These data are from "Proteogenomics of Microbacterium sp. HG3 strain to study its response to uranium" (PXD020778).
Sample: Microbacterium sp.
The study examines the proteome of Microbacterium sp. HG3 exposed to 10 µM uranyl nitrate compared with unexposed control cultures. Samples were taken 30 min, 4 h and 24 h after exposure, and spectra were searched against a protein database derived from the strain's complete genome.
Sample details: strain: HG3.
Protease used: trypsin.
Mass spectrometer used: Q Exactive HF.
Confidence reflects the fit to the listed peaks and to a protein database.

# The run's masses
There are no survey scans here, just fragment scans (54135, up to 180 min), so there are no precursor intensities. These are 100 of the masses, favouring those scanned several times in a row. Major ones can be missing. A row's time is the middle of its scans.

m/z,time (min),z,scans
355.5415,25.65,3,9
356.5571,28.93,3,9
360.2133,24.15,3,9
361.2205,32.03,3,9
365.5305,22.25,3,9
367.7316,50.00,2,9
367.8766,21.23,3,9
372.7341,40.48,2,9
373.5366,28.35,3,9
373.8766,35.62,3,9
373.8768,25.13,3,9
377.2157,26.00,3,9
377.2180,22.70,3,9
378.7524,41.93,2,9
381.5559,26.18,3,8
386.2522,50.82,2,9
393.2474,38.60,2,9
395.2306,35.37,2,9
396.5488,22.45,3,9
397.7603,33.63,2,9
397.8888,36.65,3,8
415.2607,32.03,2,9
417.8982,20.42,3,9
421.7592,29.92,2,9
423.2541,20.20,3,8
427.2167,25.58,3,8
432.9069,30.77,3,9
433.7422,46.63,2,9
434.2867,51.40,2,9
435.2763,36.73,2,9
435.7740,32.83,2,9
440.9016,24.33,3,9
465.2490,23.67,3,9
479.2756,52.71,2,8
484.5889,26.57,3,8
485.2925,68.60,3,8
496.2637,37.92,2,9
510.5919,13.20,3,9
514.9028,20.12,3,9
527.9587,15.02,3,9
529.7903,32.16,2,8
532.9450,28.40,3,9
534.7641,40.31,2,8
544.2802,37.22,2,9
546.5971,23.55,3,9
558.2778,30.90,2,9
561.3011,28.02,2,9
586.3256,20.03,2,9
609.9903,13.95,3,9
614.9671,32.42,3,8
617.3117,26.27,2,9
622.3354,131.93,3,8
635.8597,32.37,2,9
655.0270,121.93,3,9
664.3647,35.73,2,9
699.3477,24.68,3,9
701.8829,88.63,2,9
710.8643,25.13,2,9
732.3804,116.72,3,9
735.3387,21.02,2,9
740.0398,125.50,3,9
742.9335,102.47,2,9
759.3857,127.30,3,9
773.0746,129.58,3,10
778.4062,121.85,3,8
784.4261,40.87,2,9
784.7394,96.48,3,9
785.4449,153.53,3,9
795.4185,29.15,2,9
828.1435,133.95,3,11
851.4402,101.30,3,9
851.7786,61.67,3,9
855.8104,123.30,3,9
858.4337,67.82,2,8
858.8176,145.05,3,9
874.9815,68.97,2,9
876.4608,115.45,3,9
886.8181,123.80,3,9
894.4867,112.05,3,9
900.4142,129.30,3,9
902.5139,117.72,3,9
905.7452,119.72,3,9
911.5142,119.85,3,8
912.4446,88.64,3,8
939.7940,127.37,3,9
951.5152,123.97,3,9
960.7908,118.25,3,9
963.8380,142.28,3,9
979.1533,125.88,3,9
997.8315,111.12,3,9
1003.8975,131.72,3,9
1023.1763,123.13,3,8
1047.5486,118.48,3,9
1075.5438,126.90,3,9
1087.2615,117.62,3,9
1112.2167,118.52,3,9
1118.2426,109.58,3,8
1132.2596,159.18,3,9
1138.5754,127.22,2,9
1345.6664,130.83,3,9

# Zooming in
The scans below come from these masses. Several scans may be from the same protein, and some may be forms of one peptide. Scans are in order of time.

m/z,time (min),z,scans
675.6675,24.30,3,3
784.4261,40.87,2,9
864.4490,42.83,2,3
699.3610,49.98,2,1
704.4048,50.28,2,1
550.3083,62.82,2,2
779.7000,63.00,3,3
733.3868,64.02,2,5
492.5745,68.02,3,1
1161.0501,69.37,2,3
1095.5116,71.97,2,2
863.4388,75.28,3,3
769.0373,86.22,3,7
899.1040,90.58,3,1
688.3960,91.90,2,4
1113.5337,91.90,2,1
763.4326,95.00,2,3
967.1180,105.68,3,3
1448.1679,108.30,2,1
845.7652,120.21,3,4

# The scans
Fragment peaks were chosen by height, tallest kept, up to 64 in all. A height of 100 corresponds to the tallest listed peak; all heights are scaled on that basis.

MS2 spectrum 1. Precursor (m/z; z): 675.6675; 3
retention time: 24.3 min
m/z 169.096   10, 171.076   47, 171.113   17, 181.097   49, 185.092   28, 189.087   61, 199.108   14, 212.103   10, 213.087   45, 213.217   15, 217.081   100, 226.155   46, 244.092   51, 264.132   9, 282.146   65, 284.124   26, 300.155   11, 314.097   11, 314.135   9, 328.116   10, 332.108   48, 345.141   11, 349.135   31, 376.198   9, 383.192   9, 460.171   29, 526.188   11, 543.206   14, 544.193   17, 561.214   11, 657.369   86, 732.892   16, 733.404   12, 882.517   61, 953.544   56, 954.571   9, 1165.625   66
Ions assigned:
* 376.198 = y4
* 657.369 = y7 +PAL
* 882.517 = y9 +PK
* 953.544 = y10 +A
* 1165.625 = y12 +PD
* 732.892 = y15++ +PTT
* 217.081 = b2 +TD
* 332.108 = b3 +D
* 460.171 = b4 +Q
* 561.214 = b5 +T
* 314.097 = b3-H2O
* 543.206 = b5-H2O
* 544.193 = b5-NH3
* 189.087 = a2
* 169.096 = internal AP
* 171.113 = internal LG
* 181.097 = internal TP-H2O
* 185.092 = internal PD-CO
* 199.108 = internal TP
* 213.087 = internal PD
* 226.155 = internal PK
* 244.092 = internal DQ
* 282.146 = internal TPT-H2O
* 284.124 = internal PDA
* 300.155 = internal TPT
* 314.135 = internal TPD
* 345.141 = internal DQT
Peptide call: TDDQTPTTPDAPKPALGGSR, probable

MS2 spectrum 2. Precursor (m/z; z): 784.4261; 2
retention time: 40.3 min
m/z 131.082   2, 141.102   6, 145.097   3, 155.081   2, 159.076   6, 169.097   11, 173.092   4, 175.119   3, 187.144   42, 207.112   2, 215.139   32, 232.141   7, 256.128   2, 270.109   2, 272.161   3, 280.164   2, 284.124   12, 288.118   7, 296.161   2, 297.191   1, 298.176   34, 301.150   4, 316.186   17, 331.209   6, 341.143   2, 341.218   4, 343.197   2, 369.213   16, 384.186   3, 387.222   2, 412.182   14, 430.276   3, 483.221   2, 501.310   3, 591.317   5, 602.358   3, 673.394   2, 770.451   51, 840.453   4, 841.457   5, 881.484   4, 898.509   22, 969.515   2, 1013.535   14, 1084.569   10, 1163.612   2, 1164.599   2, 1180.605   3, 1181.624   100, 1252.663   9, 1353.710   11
Ions assigned:
* 175.119 = y1 +R
* 232.141 = y2 +G
* 331.209 = y3 +V
* 430.276 = y4 +V
* 501.310 = y5 +A
* 602.358 = y6 +T
* 673.394 = y7 +A
* 770.451 = y8 +P
* 898.509 = y9 +Q
* 1013.535 = y10 +D
* 1084.569 = y11 +A
* 1181.624 = y12 +P
* 591.317 = y12++
* 1252.663 = y13 +A
* 1353.710 = y14 +T
* 215.139 = b2 +TL
* 316.186 = b3 +T
* 387.222 = b4 +A
* 881.484 = y9-NH3
* 1163.612 = y12-H2O
* 1164.599 = y12-NH3
* 298.176 = b3-H2O
* 369.213 = b4-H2O
* 187.144 = a2
* 141.102 = internal AP-CO
* 145.097 = internal TA-CO
* 155.081 = internal TA-H2O
* 169.097 = internal AP
* 173.092 = internal TA
* 272.161 = internal TAV
* 284.124 = internal PAD
* 341.143 = internal DQP
* 343.197 = internal ATAV
* 412.182 = internal PADQ
Peptide call: TLTAPADQPATAVVGR, secure
Protein: F0F1 ATP synthase subunit beta (atpD, A0ACD4B2A3, Microbacterium maritypicum)

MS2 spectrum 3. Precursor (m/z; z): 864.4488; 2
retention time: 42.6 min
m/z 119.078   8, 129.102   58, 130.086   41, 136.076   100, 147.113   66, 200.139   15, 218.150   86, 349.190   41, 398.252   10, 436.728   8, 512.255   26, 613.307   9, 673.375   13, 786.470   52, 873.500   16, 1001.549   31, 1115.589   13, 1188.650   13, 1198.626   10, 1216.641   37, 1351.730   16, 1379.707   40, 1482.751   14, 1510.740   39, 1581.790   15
Ions assigned:
* 147.113 = y1 +K
* 218.150 = y2 +A
* 349.190 = y3 +M
* 512.255 = y4 +Y
* 613.307 = y5 +T
* 398.252 = b3 +RIQ
* 673.375 = b5 +QF
* 786.470 = b6 +L
* 873.500 = b7 +S
* 1001.549 = b8 +Q
* 1115.589 = b9 +N
* 1216.641 = b10 +T
* 1379.707 = b11 +Y
* 1510.740 = b12 +M
* 1581.790 = b13 +A
* 129.102 = y1-H2O
* 130.086 = y1-NH3
* 200.139 = y2-H2O
* 1198.626 = b10-H2O
* 1188.650 = a10
* 1482.751 = a12
* 136.076 = immonium Y
Peptide call: RIQQFLSQNTYMAK, secure
Protein: F0F1 ATP synthase subunit beta (atpD, A0ACD4B2A3, Microbacterium maritypicum)

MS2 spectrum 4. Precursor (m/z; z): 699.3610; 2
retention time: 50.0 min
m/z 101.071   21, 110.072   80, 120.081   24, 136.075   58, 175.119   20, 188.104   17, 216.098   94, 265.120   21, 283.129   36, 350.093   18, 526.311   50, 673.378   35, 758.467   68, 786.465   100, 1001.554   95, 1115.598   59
Against scan 3, the neutral mass is about 330.18 Da lighter. The peaks in common include that scan's b5, b6, b8 and b9. Moved by the same mass: that scan's y5 to 283.129 (y2 here).
Ions assigned:
* 283.129 = y2 +TY
* 526.311 = b4
* 673.378 = b5 +F
* 786.465 = b6 +L
* 1001.554 = b8 +SQ
* 1115.598 = b9 +N
* 265.120 = y2-H2O
* 758.467 = a6
* 188.104 = internal SQ-CO
* 216.098 = internal SQ
* 101.071 = immonium Q
* 120.081 = immonium F
* 136.075 = immonium Y
Peptide call: RIQQFLSQNTY, secure
Protein: F0F1 ATP synthase subunit beta (atpD, A0ACD4B2A3, Microbacterium maritypicum)

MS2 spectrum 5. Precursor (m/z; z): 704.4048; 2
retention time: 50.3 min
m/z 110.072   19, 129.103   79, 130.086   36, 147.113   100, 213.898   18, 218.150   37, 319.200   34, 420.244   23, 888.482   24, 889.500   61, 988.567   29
Ions assigned:
* 147.113 = y1 +K
* 218.150 = y2 +A
* 319.200 = y3 +T
* 420.244 = y4 +T
* 888.482 = b8
* 129.103 = y1-H2O
* 130.086 = y1-NH3
Peptide call: VRGFDITVVTTAK as its M+1 isotope, probable
Protein: 50S ribosomal protein L5 (rplE, A0ACD4B3S2, Microbacterium maritypicum)

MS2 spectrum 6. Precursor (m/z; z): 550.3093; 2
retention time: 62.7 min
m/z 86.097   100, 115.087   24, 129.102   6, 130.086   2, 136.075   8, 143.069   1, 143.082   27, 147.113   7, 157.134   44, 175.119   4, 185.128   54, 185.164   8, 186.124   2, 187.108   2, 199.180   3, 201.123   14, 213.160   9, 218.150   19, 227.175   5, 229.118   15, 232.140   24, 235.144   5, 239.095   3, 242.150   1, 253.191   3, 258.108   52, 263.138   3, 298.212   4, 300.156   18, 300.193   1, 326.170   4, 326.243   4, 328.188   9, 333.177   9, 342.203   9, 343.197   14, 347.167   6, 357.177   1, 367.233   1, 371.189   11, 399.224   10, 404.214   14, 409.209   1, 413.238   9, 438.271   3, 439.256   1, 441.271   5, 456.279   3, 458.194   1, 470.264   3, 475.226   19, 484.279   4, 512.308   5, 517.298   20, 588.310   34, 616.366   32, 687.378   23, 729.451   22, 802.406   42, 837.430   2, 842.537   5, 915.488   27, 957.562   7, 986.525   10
Ions assigned:
* 175.119 = y1 +R
* 232.140 = y2 +G
* 347.167 = y3 +D
* 475.226 = y4 +Q
* 588.310 = y5 +L
* 687.378 = y6 +V
* 802.406 = y7 +D
* 915.488 = y8 +L
* 986.525 = y9 +A
* 185.128 = b2 +LA
* 298.212 = b3 +L
* 413.238 = b4 +D
* 512.308 = b5 +V
* 458.194 = y4-NH3
* 157.134 = a2
* 185.164 = internal VL-CO
* 201.123 = internal LD-CO
* 213.160 = internal VL
* 229.118 = internal LD
* 242.150 = internal LQ
* 300.156 = internal ALD
* 328.188 = internal LDV
* 357.177 = internal LQD
* 399.224 = internal ALDV
* 441.271 = internal LDVL
* 86.097 = immonium L/I
Peptide call: LALDVLQDGR, secure
Protein: Glycerol-3-phosphate dehydrogenase (MLI01_07490, A0A4Y4B6K1, Microbacterium maritypicum)
Probably mixed in: AADLLVIADAK/2 at m/z 550.32, with b2 143.082, y1 147.113, y2 218.150, b3 258.108, y3 333.177, b4 371.189, y4 404.214, b5 484.279, y5 517.298, y6 616.366, y7 729.451, y8 842.537, y9 957.562

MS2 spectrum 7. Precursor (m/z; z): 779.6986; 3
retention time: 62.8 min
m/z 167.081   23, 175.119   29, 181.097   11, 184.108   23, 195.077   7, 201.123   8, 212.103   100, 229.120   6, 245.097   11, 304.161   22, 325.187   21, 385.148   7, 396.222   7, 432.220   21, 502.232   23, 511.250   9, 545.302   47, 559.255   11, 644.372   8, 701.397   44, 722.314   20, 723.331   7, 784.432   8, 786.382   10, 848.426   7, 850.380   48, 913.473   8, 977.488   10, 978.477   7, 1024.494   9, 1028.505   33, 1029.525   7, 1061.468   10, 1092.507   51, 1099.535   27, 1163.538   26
Ions assigned:
* 175.119 = y1 +R
* 304.161 = y2 +E
* 432.220 = y3 +Q
* 545.302 = y4 +L
* 644.372 = y5 +V
* 701.397 = y6 +G
* 848.426 = y7 +M(+15.99)
* 977.488 = y8 +E
* 1092.507 = y9 +D
* 1163.538 = y10 +A
* 245.097 = b2 +M(+15.99)P
* 502.232 = b5 +SAV
* 559.255 = b6 +G
* 722.314 = b7 +Y
* 850.380 = b8 +Q
* 1061.468 = b10 +PN
* 784.432 = y7-CH4SO
* 913.473 = y8-CH4SO
* 1028.505 = y9-CH4SO
* 1099.535 = y10-CH4SO
* 181.097 = b2-CH4SO
* 385.148 = b4-H2O
* 786.382 = b8-CH4SO
* 184.108 = internal PN-CO
* 212.103 = internal PN
* 325.187 = internal PNL
* 396.222 = internal PNLA
* 511.250 = internal PNLAD
Peptide call: M(+15.99)PSAVGYQPNLADEM(+15.99)GVLQER, secure
Protein: F0F1 ATP synthase subunit beta (atpD, A0ACD4B2A3, Microbacterium maritypicum)

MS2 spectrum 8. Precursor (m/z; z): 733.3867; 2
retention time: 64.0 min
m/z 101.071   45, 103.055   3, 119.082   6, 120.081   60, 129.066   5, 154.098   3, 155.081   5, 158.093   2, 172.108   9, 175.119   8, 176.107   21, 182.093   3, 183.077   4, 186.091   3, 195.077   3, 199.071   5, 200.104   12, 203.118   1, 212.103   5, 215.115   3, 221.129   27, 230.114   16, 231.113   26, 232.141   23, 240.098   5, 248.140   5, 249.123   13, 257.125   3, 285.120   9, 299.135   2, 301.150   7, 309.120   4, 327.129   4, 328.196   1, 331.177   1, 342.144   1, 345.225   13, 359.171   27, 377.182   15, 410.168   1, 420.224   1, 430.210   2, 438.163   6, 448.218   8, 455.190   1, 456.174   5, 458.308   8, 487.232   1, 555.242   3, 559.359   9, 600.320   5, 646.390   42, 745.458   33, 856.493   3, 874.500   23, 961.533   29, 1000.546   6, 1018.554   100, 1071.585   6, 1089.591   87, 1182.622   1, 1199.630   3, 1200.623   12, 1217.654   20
Ions assigned:
* 175.119 = y1 +R
* 232.141 = y2 +G
* 345.225 = y3 +L
* 458.308 = y4 +L
* 559.359 = y5 +T
* 646.390 = y6 +S
* 745.458 = y7 +V
* 874.500 = y8 +E
* 961.533 = y9 +S
* 1018.554 = y10 +G
* 1089.591 = y11 +A
* 1217.654 = y12 +Q
* 249.123 = b2 +FT
* 377.182 = b3 +Q
* 448.218 = b4 +A
* 158.093 = y1-NH3
* 215.115 = y2-NH3
* 328.196 = y3-NH3
* 856.493 = y8-H2O
* 1000.546 = y10-H2O
* 1071.585 = y11-H2O
* 1199.630 = y12-H2O
* 1200.623 = y12-NH3
* 600.320 = y12-H2O++
* 231.113 = b2-H2O
* 359.171 = b3-H2O
* 430.210 = b4-H2O
* 487.232 = b5-H2O
* 221.129 = a2
* 420.224 = a4
* 129.066 = internal AG
* 172.108 = internal QA-CO
* 200.104 = internal QA
* 212.103 = internal TQ-H2O
* 230.114 = internal TQ
* 257.125 = internal QAG
* 301.150 = internal TQA
* 101.071 = immonium Q
* 120.081 = immonium F
Peptide call: FTQAGSEVSTLLGR, secure
Protein: F0F1 ATP synthase subunit beta (atpD, A0ACD4B2A3, Microbacterium maritypicum)

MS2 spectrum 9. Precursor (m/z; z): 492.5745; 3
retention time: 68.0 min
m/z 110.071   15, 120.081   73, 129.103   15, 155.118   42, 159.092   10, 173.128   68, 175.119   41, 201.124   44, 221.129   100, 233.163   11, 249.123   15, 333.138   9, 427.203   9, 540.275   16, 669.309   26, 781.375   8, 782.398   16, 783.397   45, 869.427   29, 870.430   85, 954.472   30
Ions assigned: nothing assigned
Peptide call: no peptide assigned

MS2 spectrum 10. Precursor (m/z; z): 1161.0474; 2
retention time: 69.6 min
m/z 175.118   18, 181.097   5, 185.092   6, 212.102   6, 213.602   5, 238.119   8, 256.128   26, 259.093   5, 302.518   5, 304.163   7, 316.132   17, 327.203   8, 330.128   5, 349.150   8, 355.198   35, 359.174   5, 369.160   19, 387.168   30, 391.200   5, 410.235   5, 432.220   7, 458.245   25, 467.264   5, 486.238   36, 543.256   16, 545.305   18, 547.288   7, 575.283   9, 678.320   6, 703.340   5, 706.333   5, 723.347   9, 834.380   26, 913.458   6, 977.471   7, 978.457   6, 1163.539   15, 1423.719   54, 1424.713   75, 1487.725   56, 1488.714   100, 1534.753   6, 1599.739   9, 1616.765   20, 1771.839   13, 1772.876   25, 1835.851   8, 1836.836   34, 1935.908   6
Compared with scan 7, the neutral mass is about 15.99 Da lighter. The peaks in common include scan 7's y1, y2, y3, y4, y8 and y10. Shifted by that mass: scan 7's b5 to 486.238, b6 to 543.256, b7 to 706.333, b8 to 834.380.
Ions assigned:
* 175.118 = y1 +R
* 304.163 = y2 +E
* 432.220 = y3 +Q
* 545.305 = y4 +L
* 977.471 = y8
* 1163.539 = y10 +AD
* 1487.725 = y13 +PNL
* 1835.851 = y16 +GYQ
* 316.132 = b3 +MPS
* 387.168 = b4 +A
* 486.238 = b5 +V
* 543.256 = b6 +G
* 706.333 = b7 +Y
* 834.380 = b8 +Q
* 1423.719 = y13-CH4SO
* 369.160 = b4-H2O
* 359.174 = a4
* 458.245 = a5
* 238.119 = internal PSA-H2O
* 256.128 = internal PSA
* 349.150 = internal GYQ
* 355.198 = internal PSAV
* 391.200 = internal AVGY
* 575.283 = internal PSAVGY
* 1424.713 = y13-CH4SO isotope
Peptide call: MPSAVGYQPNLADEM(+15.99)GVLQER, secure
Protein: F0F1 ATP synthase subunit beta (atpD, A0ACD4B2A3, Microbacterium maritypicum)

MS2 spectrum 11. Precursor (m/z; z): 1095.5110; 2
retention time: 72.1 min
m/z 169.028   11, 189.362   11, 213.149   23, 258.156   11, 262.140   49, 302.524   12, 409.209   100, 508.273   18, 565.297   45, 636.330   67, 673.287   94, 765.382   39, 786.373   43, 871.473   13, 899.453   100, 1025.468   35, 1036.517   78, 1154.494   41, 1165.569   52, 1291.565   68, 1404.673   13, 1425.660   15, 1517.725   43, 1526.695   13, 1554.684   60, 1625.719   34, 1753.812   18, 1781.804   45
Ions assigned:
* 262.140 = y2 +DK
* 409.209 = y3 +F
* 508.273 = y4 +V
* 565.297 = y5 +G
* 636.330 = y6 +A
* 765.382 = y7 +E
* 1025.468 = y9 +ME
* 1154.494 = y10 +E
* 1291.565 = y11 +H
* 1404.673 = y12 +I
* 1517.725 = y13 +L
* 258.156 = b2 +TR
* 673.287 = b6
* 786.373 = b7 +L
* 899.453 = b8 +I
* 1036.517 = b9 +H
* 1165.569 = b10 +E
* 1425.660 = b12 +ME
* 1554.684 = b13 +E
* 1625.719 = b14 +A
* 1781.804 = b16 +GV
* 1526.695 = a13
* 1753.812 = a16
Peptide call: TREGNDLIHEMEEAGVFDK, secure
Protein: F0F1 ATP synthase subunit beta (atpD, A0ACD4B2A3, Microbacterium maritypicum)

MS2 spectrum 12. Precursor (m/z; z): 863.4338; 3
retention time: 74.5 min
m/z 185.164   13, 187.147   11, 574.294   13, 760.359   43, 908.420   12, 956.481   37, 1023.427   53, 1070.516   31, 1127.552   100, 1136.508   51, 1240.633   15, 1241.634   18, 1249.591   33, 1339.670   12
Ions assigned:
* 574.294 = y5
* 760.359 = y7 +GE
* 956.481 = y9 +PV
* 1070.516 = y11 +GG
* 1127.552 = y12 +G
* 1240.633 = y13 +L
* 1023.427 = b9
* 1136.508 = b10 +L
* 1249.591 = b11 +I
* 1241.634 = y13 isotope
Peptide call: AAEKTDEYDLIVLGGGPVGENVADR, probable
Protein: NAD(P)/FAD-dependent oxidoreductase (F6W70_16345, A0AAD3ZX27, Microbacterium maritypicum)

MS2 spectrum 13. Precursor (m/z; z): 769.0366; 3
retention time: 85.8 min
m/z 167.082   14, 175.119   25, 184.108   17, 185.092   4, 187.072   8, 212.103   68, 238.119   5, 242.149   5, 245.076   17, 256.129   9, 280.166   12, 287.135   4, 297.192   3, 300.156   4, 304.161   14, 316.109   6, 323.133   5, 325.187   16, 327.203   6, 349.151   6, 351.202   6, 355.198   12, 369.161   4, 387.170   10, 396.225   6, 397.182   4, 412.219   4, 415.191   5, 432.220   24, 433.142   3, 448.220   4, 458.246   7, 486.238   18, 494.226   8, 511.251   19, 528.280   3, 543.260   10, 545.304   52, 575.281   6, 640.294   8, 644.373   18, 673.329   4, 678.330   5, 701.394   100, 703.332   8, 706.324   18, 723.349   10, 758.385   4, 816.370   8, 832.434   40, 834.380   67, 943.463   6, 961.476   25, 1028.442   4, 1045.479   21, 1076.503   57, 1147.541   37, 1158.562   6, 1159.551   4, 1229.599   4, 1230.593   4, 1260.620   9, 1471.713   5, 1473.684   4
Relative to scan 10, the neutral mass is about 15.99 Da lighter. Shared peaks include scan 10's b5, b6, b7, b8, y1, y2, y3 and y4. Moved by the same mass: scan 10's y8 to 961.476, y10 to 1147.541, y13 to 1471.713.
Ions assigned:
* 175.119 = y1 +R
* 304.161 = y2 +E
* 432.220 = y3 +Q
* 545.304 = y4 +L
* 644.373 = y5 +V
* 701.394 = y6 +G
* 351.202 = y6++
* 832.434 = y7 +M
* 961.476 = y8 +E
* 1076.503 = y9 +D
* 1147.541 = y10 +A
* 1260.620 = y11 +L
* 1471.713 = y13 +PN
* 387.170 = b4
* 486.238 = b5 +V
* 543.260 = b6 +G
* 706.324 = b7 +Y
* 834.380 = b8 +Q
* 1045.479 = b10 +PN
* 1158.562 = b11 +L
* 1229.599 = b12 +A
* 287.135 = y2-NH3
* 415.191 = y3-NH3
* 528.280 = y4-NH3
* 943.463 = y8-H2O
* 369.161 = b4-H2O
* 816.370 = b8-H2O
* 1028.442 = b10-NH3
* 458.246 = a5
* 678.330 = a7
* 167.082 = internal PS-H2O
* 184.108 = internal PN-CO
* 185.092 = internal PS
* 187.072 = internal AD
* 212.103 = internal PN
* 238.119 = internal PSA-H2O
* 242.149 = internal LQ
* 245.076 = internal DE
* 256.129 = internal PSA
* 300.156 = internal LAD
* 325.187 = internal PNL
* 349.151 = internal GYQ
* 355.198 = internal PSAV
* 396.225 = internal PNLA
* 412.219 = internal PSAVG
* 433.142 = internal DEMG
* 448.220 = internal VGYQ
* 511.251 = internal PNLAD
* 575.281 = internal PSAVGY
* 640.294 = internal PNLADE
* 1230.593 = b12 isotope
Peptide call: MPSAVGYQPNLADEMGVLQER, secure
Protein: F0F1 ATP synthase subunit beta (atpD, A0ACD4B2A3, Microbacterium maritypicum)

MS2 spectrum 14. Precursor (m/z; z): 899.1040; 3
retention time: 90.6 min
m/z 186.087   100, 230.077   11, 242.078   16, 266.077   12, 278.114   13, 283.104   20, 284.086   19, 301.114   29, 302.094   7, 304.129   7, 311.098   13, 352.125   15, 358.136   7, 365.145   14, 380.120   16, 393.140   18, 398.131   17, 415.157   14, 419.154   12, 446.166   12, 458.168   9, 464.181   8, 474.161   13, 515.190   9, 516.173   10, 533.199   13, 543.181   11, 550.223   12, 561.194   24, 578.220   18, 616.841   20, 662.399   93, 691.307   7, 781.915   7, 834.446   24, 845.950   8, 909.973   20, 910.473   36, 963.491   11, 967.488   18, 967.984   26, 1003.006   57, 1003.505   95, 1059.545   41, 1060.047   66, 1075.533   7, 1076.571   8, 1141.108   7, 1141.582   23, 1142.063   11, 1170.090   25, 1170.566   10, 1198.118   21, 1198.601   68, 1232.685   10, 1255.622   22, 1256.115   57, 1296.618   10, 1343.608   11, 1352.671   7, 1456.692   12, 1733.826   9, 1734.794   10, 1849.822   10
Ions assigned:
* 662.399 = y6
* 834.446 = y8 +GD
* 963.491 = y9 +E
* 1076.571 = y10 +I
* 1232.685 = y11 +R
* 616.841 = y11++
* 909.973 = y16++
* 967.488 = y17++ +D
* 1003.006 = y18++ +A
* 1059.545 = y19++ +I
* 1255.622 = y23++
* 186.087 = b2 +NA
* 301.114 = b3 +D
* 358.136 = b4 +G
* 415.157 = b5 +G
* 578.220 = b6 +Y
* 691.307 = b7 +I
* 283.104 = b3-H2O
* 284.086 = b3-NH3
* 398.131 = b5-NH3
* 561.194 = b6-NH3
* 550.223 = a6
* 230.077 = internal DGG
* 278.114 = internal GGY
* 393.140 = internal DGGY
* 910.473 = y16++ isotope
* 967.984 = y17++ isotope
* 1003.505 = y18++ isotope
* 1060.047 = y19++ isotope
* 1256.115 = y23++ isotope
Peptide call: NADGGYIADEQTLDRIEGDGLVAFR, secure

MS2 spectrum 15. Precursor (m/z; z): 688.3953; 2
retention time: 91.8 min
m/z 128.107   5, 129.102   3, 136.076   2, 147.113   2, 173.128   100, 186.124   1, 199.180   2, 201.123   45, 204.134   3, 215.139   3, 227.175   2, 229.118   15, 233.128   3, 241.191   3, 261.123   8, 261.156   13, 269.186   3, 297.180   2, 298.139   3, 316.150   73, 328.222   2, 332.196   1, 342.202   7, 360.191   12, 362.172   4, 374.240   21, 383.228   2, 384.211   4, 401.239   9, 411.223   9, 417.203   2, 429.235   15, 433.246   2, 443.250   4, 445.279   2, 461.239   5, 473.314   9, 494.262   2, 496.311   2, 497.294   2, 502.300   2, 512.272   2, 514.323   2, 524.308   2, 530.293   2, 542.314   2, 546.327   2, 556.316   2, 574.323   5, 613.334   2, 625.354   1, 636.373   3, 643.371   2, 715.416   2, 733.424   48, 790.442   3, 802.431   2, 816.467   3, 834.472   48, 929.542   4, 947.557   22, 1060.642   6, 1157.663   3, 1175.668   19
Ions assigned:
* 147.113 = y1 +K
* 204.134 = y2 +G
* 261.156 = y3 +G
* 374.240 = y4 +L
* 473.314 = y5 +V
* 636.373 = y6 +Y
* 733.424 = y7 +P
* 834.472 = y8 +T
* 947.557 = y9 +L
* 1060.642 = y10 +L
* 1175.668 = y11 +D
* 201.123 = b2 +SI
* 316.150 = b3 +D
* 429.235 = b4 +L
* 542.314 = b5 +L
* 643.371 = b6 +T
* 129.102 = y1-H2O
* 186.124 = y2-H2O
* 816.467 = y8-H2O
* 929.542 = y9-H2O
* 1157.663 = y11-H2O
* 298.139 = b3-H2O
* 411.223 = b4-H2O
* 524.308 = b5-H2O
* 625.354 = b6-H2O
* 173.128 = a2
* 401.239 = a4
* 514.323 = a5
* 199.180 = internal LL-CO
* 215.139 = internal LT
* 227.175 = internal LL
* 229.118 = internal ID
* 233.128 = internal PY-CO
* 261.123 = internal PY
* 328.222 = internal LLT
* 342.202 = internal IDL
* 360.191 = internal PYV
* 362.172 = internal TPY
* 433.246 = internal YVLG
* 443.250 = internal DLLT
* 461.239 = internal TPYV
* 136.076 = immonium Y
Peptide call: SIDLLTPYVLGGK, secure
Protein: F0F1 ATP synthase subunit beta (atpD, A0ACD4B2A3, Microbacterium maritypicum)

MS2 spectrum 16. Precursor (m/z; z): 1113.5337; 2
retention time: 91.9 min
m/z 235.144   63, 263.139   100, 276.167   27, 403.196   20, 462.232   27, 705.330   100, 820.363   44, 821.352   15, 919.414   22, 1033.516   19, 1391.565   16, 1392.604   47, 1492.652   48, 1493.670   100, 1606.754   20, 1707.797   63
Ions assigned:
* 276.167 = y2 +TR
* 462.232 = y4 +GE
* 705.330 = y6 +GW
* 820.363 = y7 +D
* 919.414 = y8 +V
* 1492.652 = y13
* 263.139 = b2 +YV
* 235.144 = a2
Peptide call: YVVSATLTEDDLVDGWGETR, probable

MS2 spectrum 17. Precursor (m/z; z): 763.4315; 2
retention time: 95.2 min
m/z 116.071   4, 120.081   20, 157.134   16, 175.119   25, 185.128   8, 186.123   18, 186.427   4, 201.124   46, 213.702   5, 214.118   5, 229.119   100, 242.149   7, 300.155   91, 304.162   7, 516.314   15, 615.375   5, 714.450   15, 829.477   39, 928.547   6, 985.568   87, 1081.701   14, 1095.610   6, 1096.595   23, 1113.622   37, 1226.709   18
Ions assigned:
* 175.119 = y1 +R
* 304.162 = y2 +E
* 516.314 = y4 +LV
* 714.450 = y6 +VV
* 829.477 = y7 +D
* 928.547 = y8 +V
* 985.568 = y9 +G
* 1113.622 = y10 +Q
* 1226.709 = y11 +L
* 229.119 = b2 +DL
* 300.155 = b3 +A
* 1095.610 = y10-H2O
* 1096.595 = y10-NH3
* 201.124 = a2
* 157.134 = internal LA-CO
* 185.128 = internal LA
* 242.149 = internal LQ
Peptide call: DLALQGVDVVLVER, secure
Protein: Glycerol-3-phosphate dehydrogenase (MLI01_07490, A0A4Y4B6K1, Microbacterium maritypicum)

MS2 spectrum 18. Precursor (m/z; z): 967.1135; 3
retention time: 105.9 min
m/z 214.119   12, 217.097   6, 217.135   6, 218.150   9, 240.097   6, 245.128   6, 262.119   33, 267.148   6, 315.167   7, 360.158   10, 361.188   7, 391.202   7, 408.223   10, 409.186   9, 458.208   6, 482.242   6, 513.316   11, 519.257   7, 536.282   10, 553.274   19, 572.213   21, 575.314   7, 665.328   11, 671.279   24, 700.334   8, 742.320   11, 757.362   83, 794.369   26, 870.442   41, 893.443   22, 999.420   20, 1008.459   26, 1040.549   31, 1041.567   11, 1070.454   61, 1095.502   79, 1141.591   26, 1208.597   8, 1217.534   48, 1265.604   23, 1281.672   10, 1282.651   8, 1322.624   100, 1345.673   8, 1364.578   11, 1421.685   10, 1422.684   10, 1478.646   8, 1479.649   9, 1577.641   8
Ions assigned:
* 218.150 = y2 +AK
* 408.223 = y3 +W(+3.99)
* 536.282 = y4 +Q
* 665.328 = y5 +E
* 794.369 = y6 +E
* 893.443 = y7 +V
* 1008.459 = y8 +D
* 1095.502 = y9 +S
* 1208.597 = y10 +I
* 1265.604 = y11 +G
* 1322.624 = y12 +G
* 1421.685 = y13 +V
* 572.213 = b5
* 671.279 = b6 +V
* 742.320 = b7 +A
* 999.420 = b9 +EQ
* 1070.454 = b10 +A
* 1217.534 = b11 +F
* 1364.578 = b12 +F
* 1478.646 = b13 +N
* 391.202 = y3-NH3
* 519.257 = y4-NH3
* 214.119 = internal NV
* 262.119 = internal FN
* 315.167 = internal GGIS
* 361.188 = internal FNV
* 409.186 = internal FFN
* 1422.684 = y13 isotope
* 1479.649 = b13 isotope
Peptide call: GDFDHVAEQAFFNVGGISDVEEQW(+3.99)AK, probable
Protein: F0F1 ATP synthase subunit beta (atpD, A0ACD4B2A3, Microbacterium maritypicum)

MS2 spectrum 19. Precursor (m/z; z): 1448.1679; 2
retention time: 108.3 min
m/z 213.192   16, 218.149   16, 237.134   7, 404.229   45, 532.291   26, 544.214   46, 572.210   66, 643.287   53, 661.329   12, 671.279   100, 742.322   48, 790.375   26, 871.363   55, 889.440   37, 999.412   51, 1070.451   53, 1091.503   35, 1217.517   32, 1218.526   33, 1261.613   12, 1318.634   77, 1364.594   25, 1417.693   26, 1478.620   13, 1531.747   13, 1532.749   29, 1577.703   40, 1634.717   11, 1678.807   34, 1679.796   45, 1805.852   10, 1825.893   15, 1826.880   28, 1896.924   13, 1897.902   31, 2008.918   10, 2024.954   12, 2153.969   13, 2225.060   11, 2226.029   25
Relative to scan 18, the neutral mass is about 4.00 Da lighter. Recurring here: that scan's b6, b7, b9, b10, b11, b12, b13 and y2. Moved by the same mass: that scan's y3 to 404.229, y4 to 532.291, y5 to 661.329, y6 to 790.375, y7 to 889.440.
Ions assigned:
* 218.149 = y2 +AK
* 404.229 = y3 +W
* 532.291 = y4 +Q
* 661.329 = y5 +E
* 790.375 = y6 +E
* 889.440 = y7 +V
* 1091.503 = y9 +SD
* 1261.613 = y11 +GI
* 1318.634 = y12 +G
* 1417.693 = y13 +V
* 1531.747 = y14 +N
* 1678.807 = y15 +F
* 1825.893 = y16 +F
* 1896.924 = y17 +A
* 2024.954 = y18 +Q
* 2225.060 = y20 +AE
* 572.210 = b5
* 671.279 = b6 +V
* 742.322 = b7 +A
* 871.363 = b8 +E
* 999.412 = b9 +Q
* 1070.451 = b10 +A
* 1217.517 = b11 +F
* 1364.594 = b12 +F
* 1478.620 = b13 +N
* 1577.703 = b14 +V
* 1634.717 = b15 +G
* 544.214 = a5
* 643.287 = a6
* 237.134 = internal HV
* 1218.526 = b11 isotope
* 1679.796 = y15 isotope
Peptide call: GDFDHVAEQAFFNVGGISDVEEQWAK, secure
Protein: F0F1 ATP synthase subunit beta (atpD, A0ACD4B2A3, Microbacterium maritypicum)

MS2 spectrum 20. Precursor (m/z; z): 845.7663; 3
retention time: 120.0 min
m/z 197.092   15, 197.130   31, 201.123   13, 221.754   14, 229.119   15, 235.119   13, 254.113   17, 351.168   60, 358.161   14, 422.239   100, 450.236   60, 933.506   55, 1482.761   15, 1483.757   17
Ions assigned:
* 933.506 = y8
* 1482.761 = y13
* 197.092 = b2 +VN(-17.03)
* 254.113 = b3 +G
* 351.168 = b4 +P
* 450.236 = b5 +V
* 422.239 = a5
* 197.130 = internal PV
* 201.123 = internal SI
* 229.119 = internal DI
* 235.119 = internal PH
* 358.161 = internal DIE
* 1483.757 = y13 isotope
Peptide call: VN(-17.03)GPVVDIEFPHDSIPDIYNALK, uncertain
Protein: F0F1 ATP synthase subunit beta (atpD, A0ACD4B2A3, Microbacterium maritypicum), if the peptide is right

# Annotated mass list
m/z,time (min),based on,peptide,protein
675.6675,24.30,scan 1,TDDQTPTTPDAPKPALGGSR,-
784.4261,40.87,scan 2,TLTAPADQPATAVVGR,atpD
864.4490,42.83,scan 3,RIQQFLSQNTYMAK,atpD
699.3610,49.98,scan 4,RIQQFLSQNTY,atpD
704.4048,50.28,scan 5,VRGFDITVVTTAK as its M+1 isotope,rplE
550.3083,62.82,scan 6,LALDVLQDGR,Glycerol-3-phosphate dehydrogenase (A0A4Y4B6K1)
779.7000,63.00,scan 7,M(+15.99)PSAVGYQPNLADEM(+15.99)GVLQER,atpD
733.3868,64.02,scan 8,FTQAGSEVSTLLGR,atpD
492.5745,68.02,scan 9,unknown,-
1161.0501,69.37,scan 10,MPSAVGYQPNLADEM(+15.99)GVLQER,atpD
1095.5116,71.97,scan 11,TREGNDLIHEMEEAGVFDK,atpD
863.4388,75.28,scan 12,AAEKTDEYDLIVLGGGPVGENVADR,NAD(P)/FAD-dependent oxidoreductase (A0AAD3ZX27)
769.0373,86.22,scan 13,MPSAVGYQPNLADEMGVLQER,atpD
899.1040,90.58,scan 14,NADGGYIADEQTLDRIEGDGLVAFR,-
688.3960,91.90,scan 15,SIDLLTPYVLGGK,atpD
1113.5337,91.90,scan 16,YVVSATLTEDDLVDGWGETR,-
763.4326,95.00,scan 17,DLALQGVDVVLVER,Glycerol-3-phosphate dehydrogenase (A0A4Y4B6K1)
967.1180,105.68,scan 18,GDFDHVAEQAFFNVGGISDVEEQW(+3.99)AK,atpD
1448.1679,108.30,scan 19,GDFDHVAEQAFFNVGGISDVEEQWAK,atpD
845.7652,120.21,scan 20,VN(-17.03)GPVVDIEFPHDSIPDIYNALK (only a guess),"atpD, if the peptide is right"

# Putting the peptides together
- Scans 2, 3, 4, 7, 8, 10, 11, 13, 15, 18 and 19: 8 peptides of F0F1 ATP synthase subunit beta (atpD, A0ACD4B2A3, Microbacterium maritypicum). These scans cover residues 2-17, 151-163, 202-220, 267-301, 415-428 and 453-478 of its 484 residues. Scan 20 may belong here too.
- Scans 6 and 17: 2 peptides of Glycerol-3-phosphate dehydrogenase (MLI01_07490, A0A4Y4B6K1, Microbacterium maritypicum). These scans cover residues 40-53 and 196-205 of its 569 residues.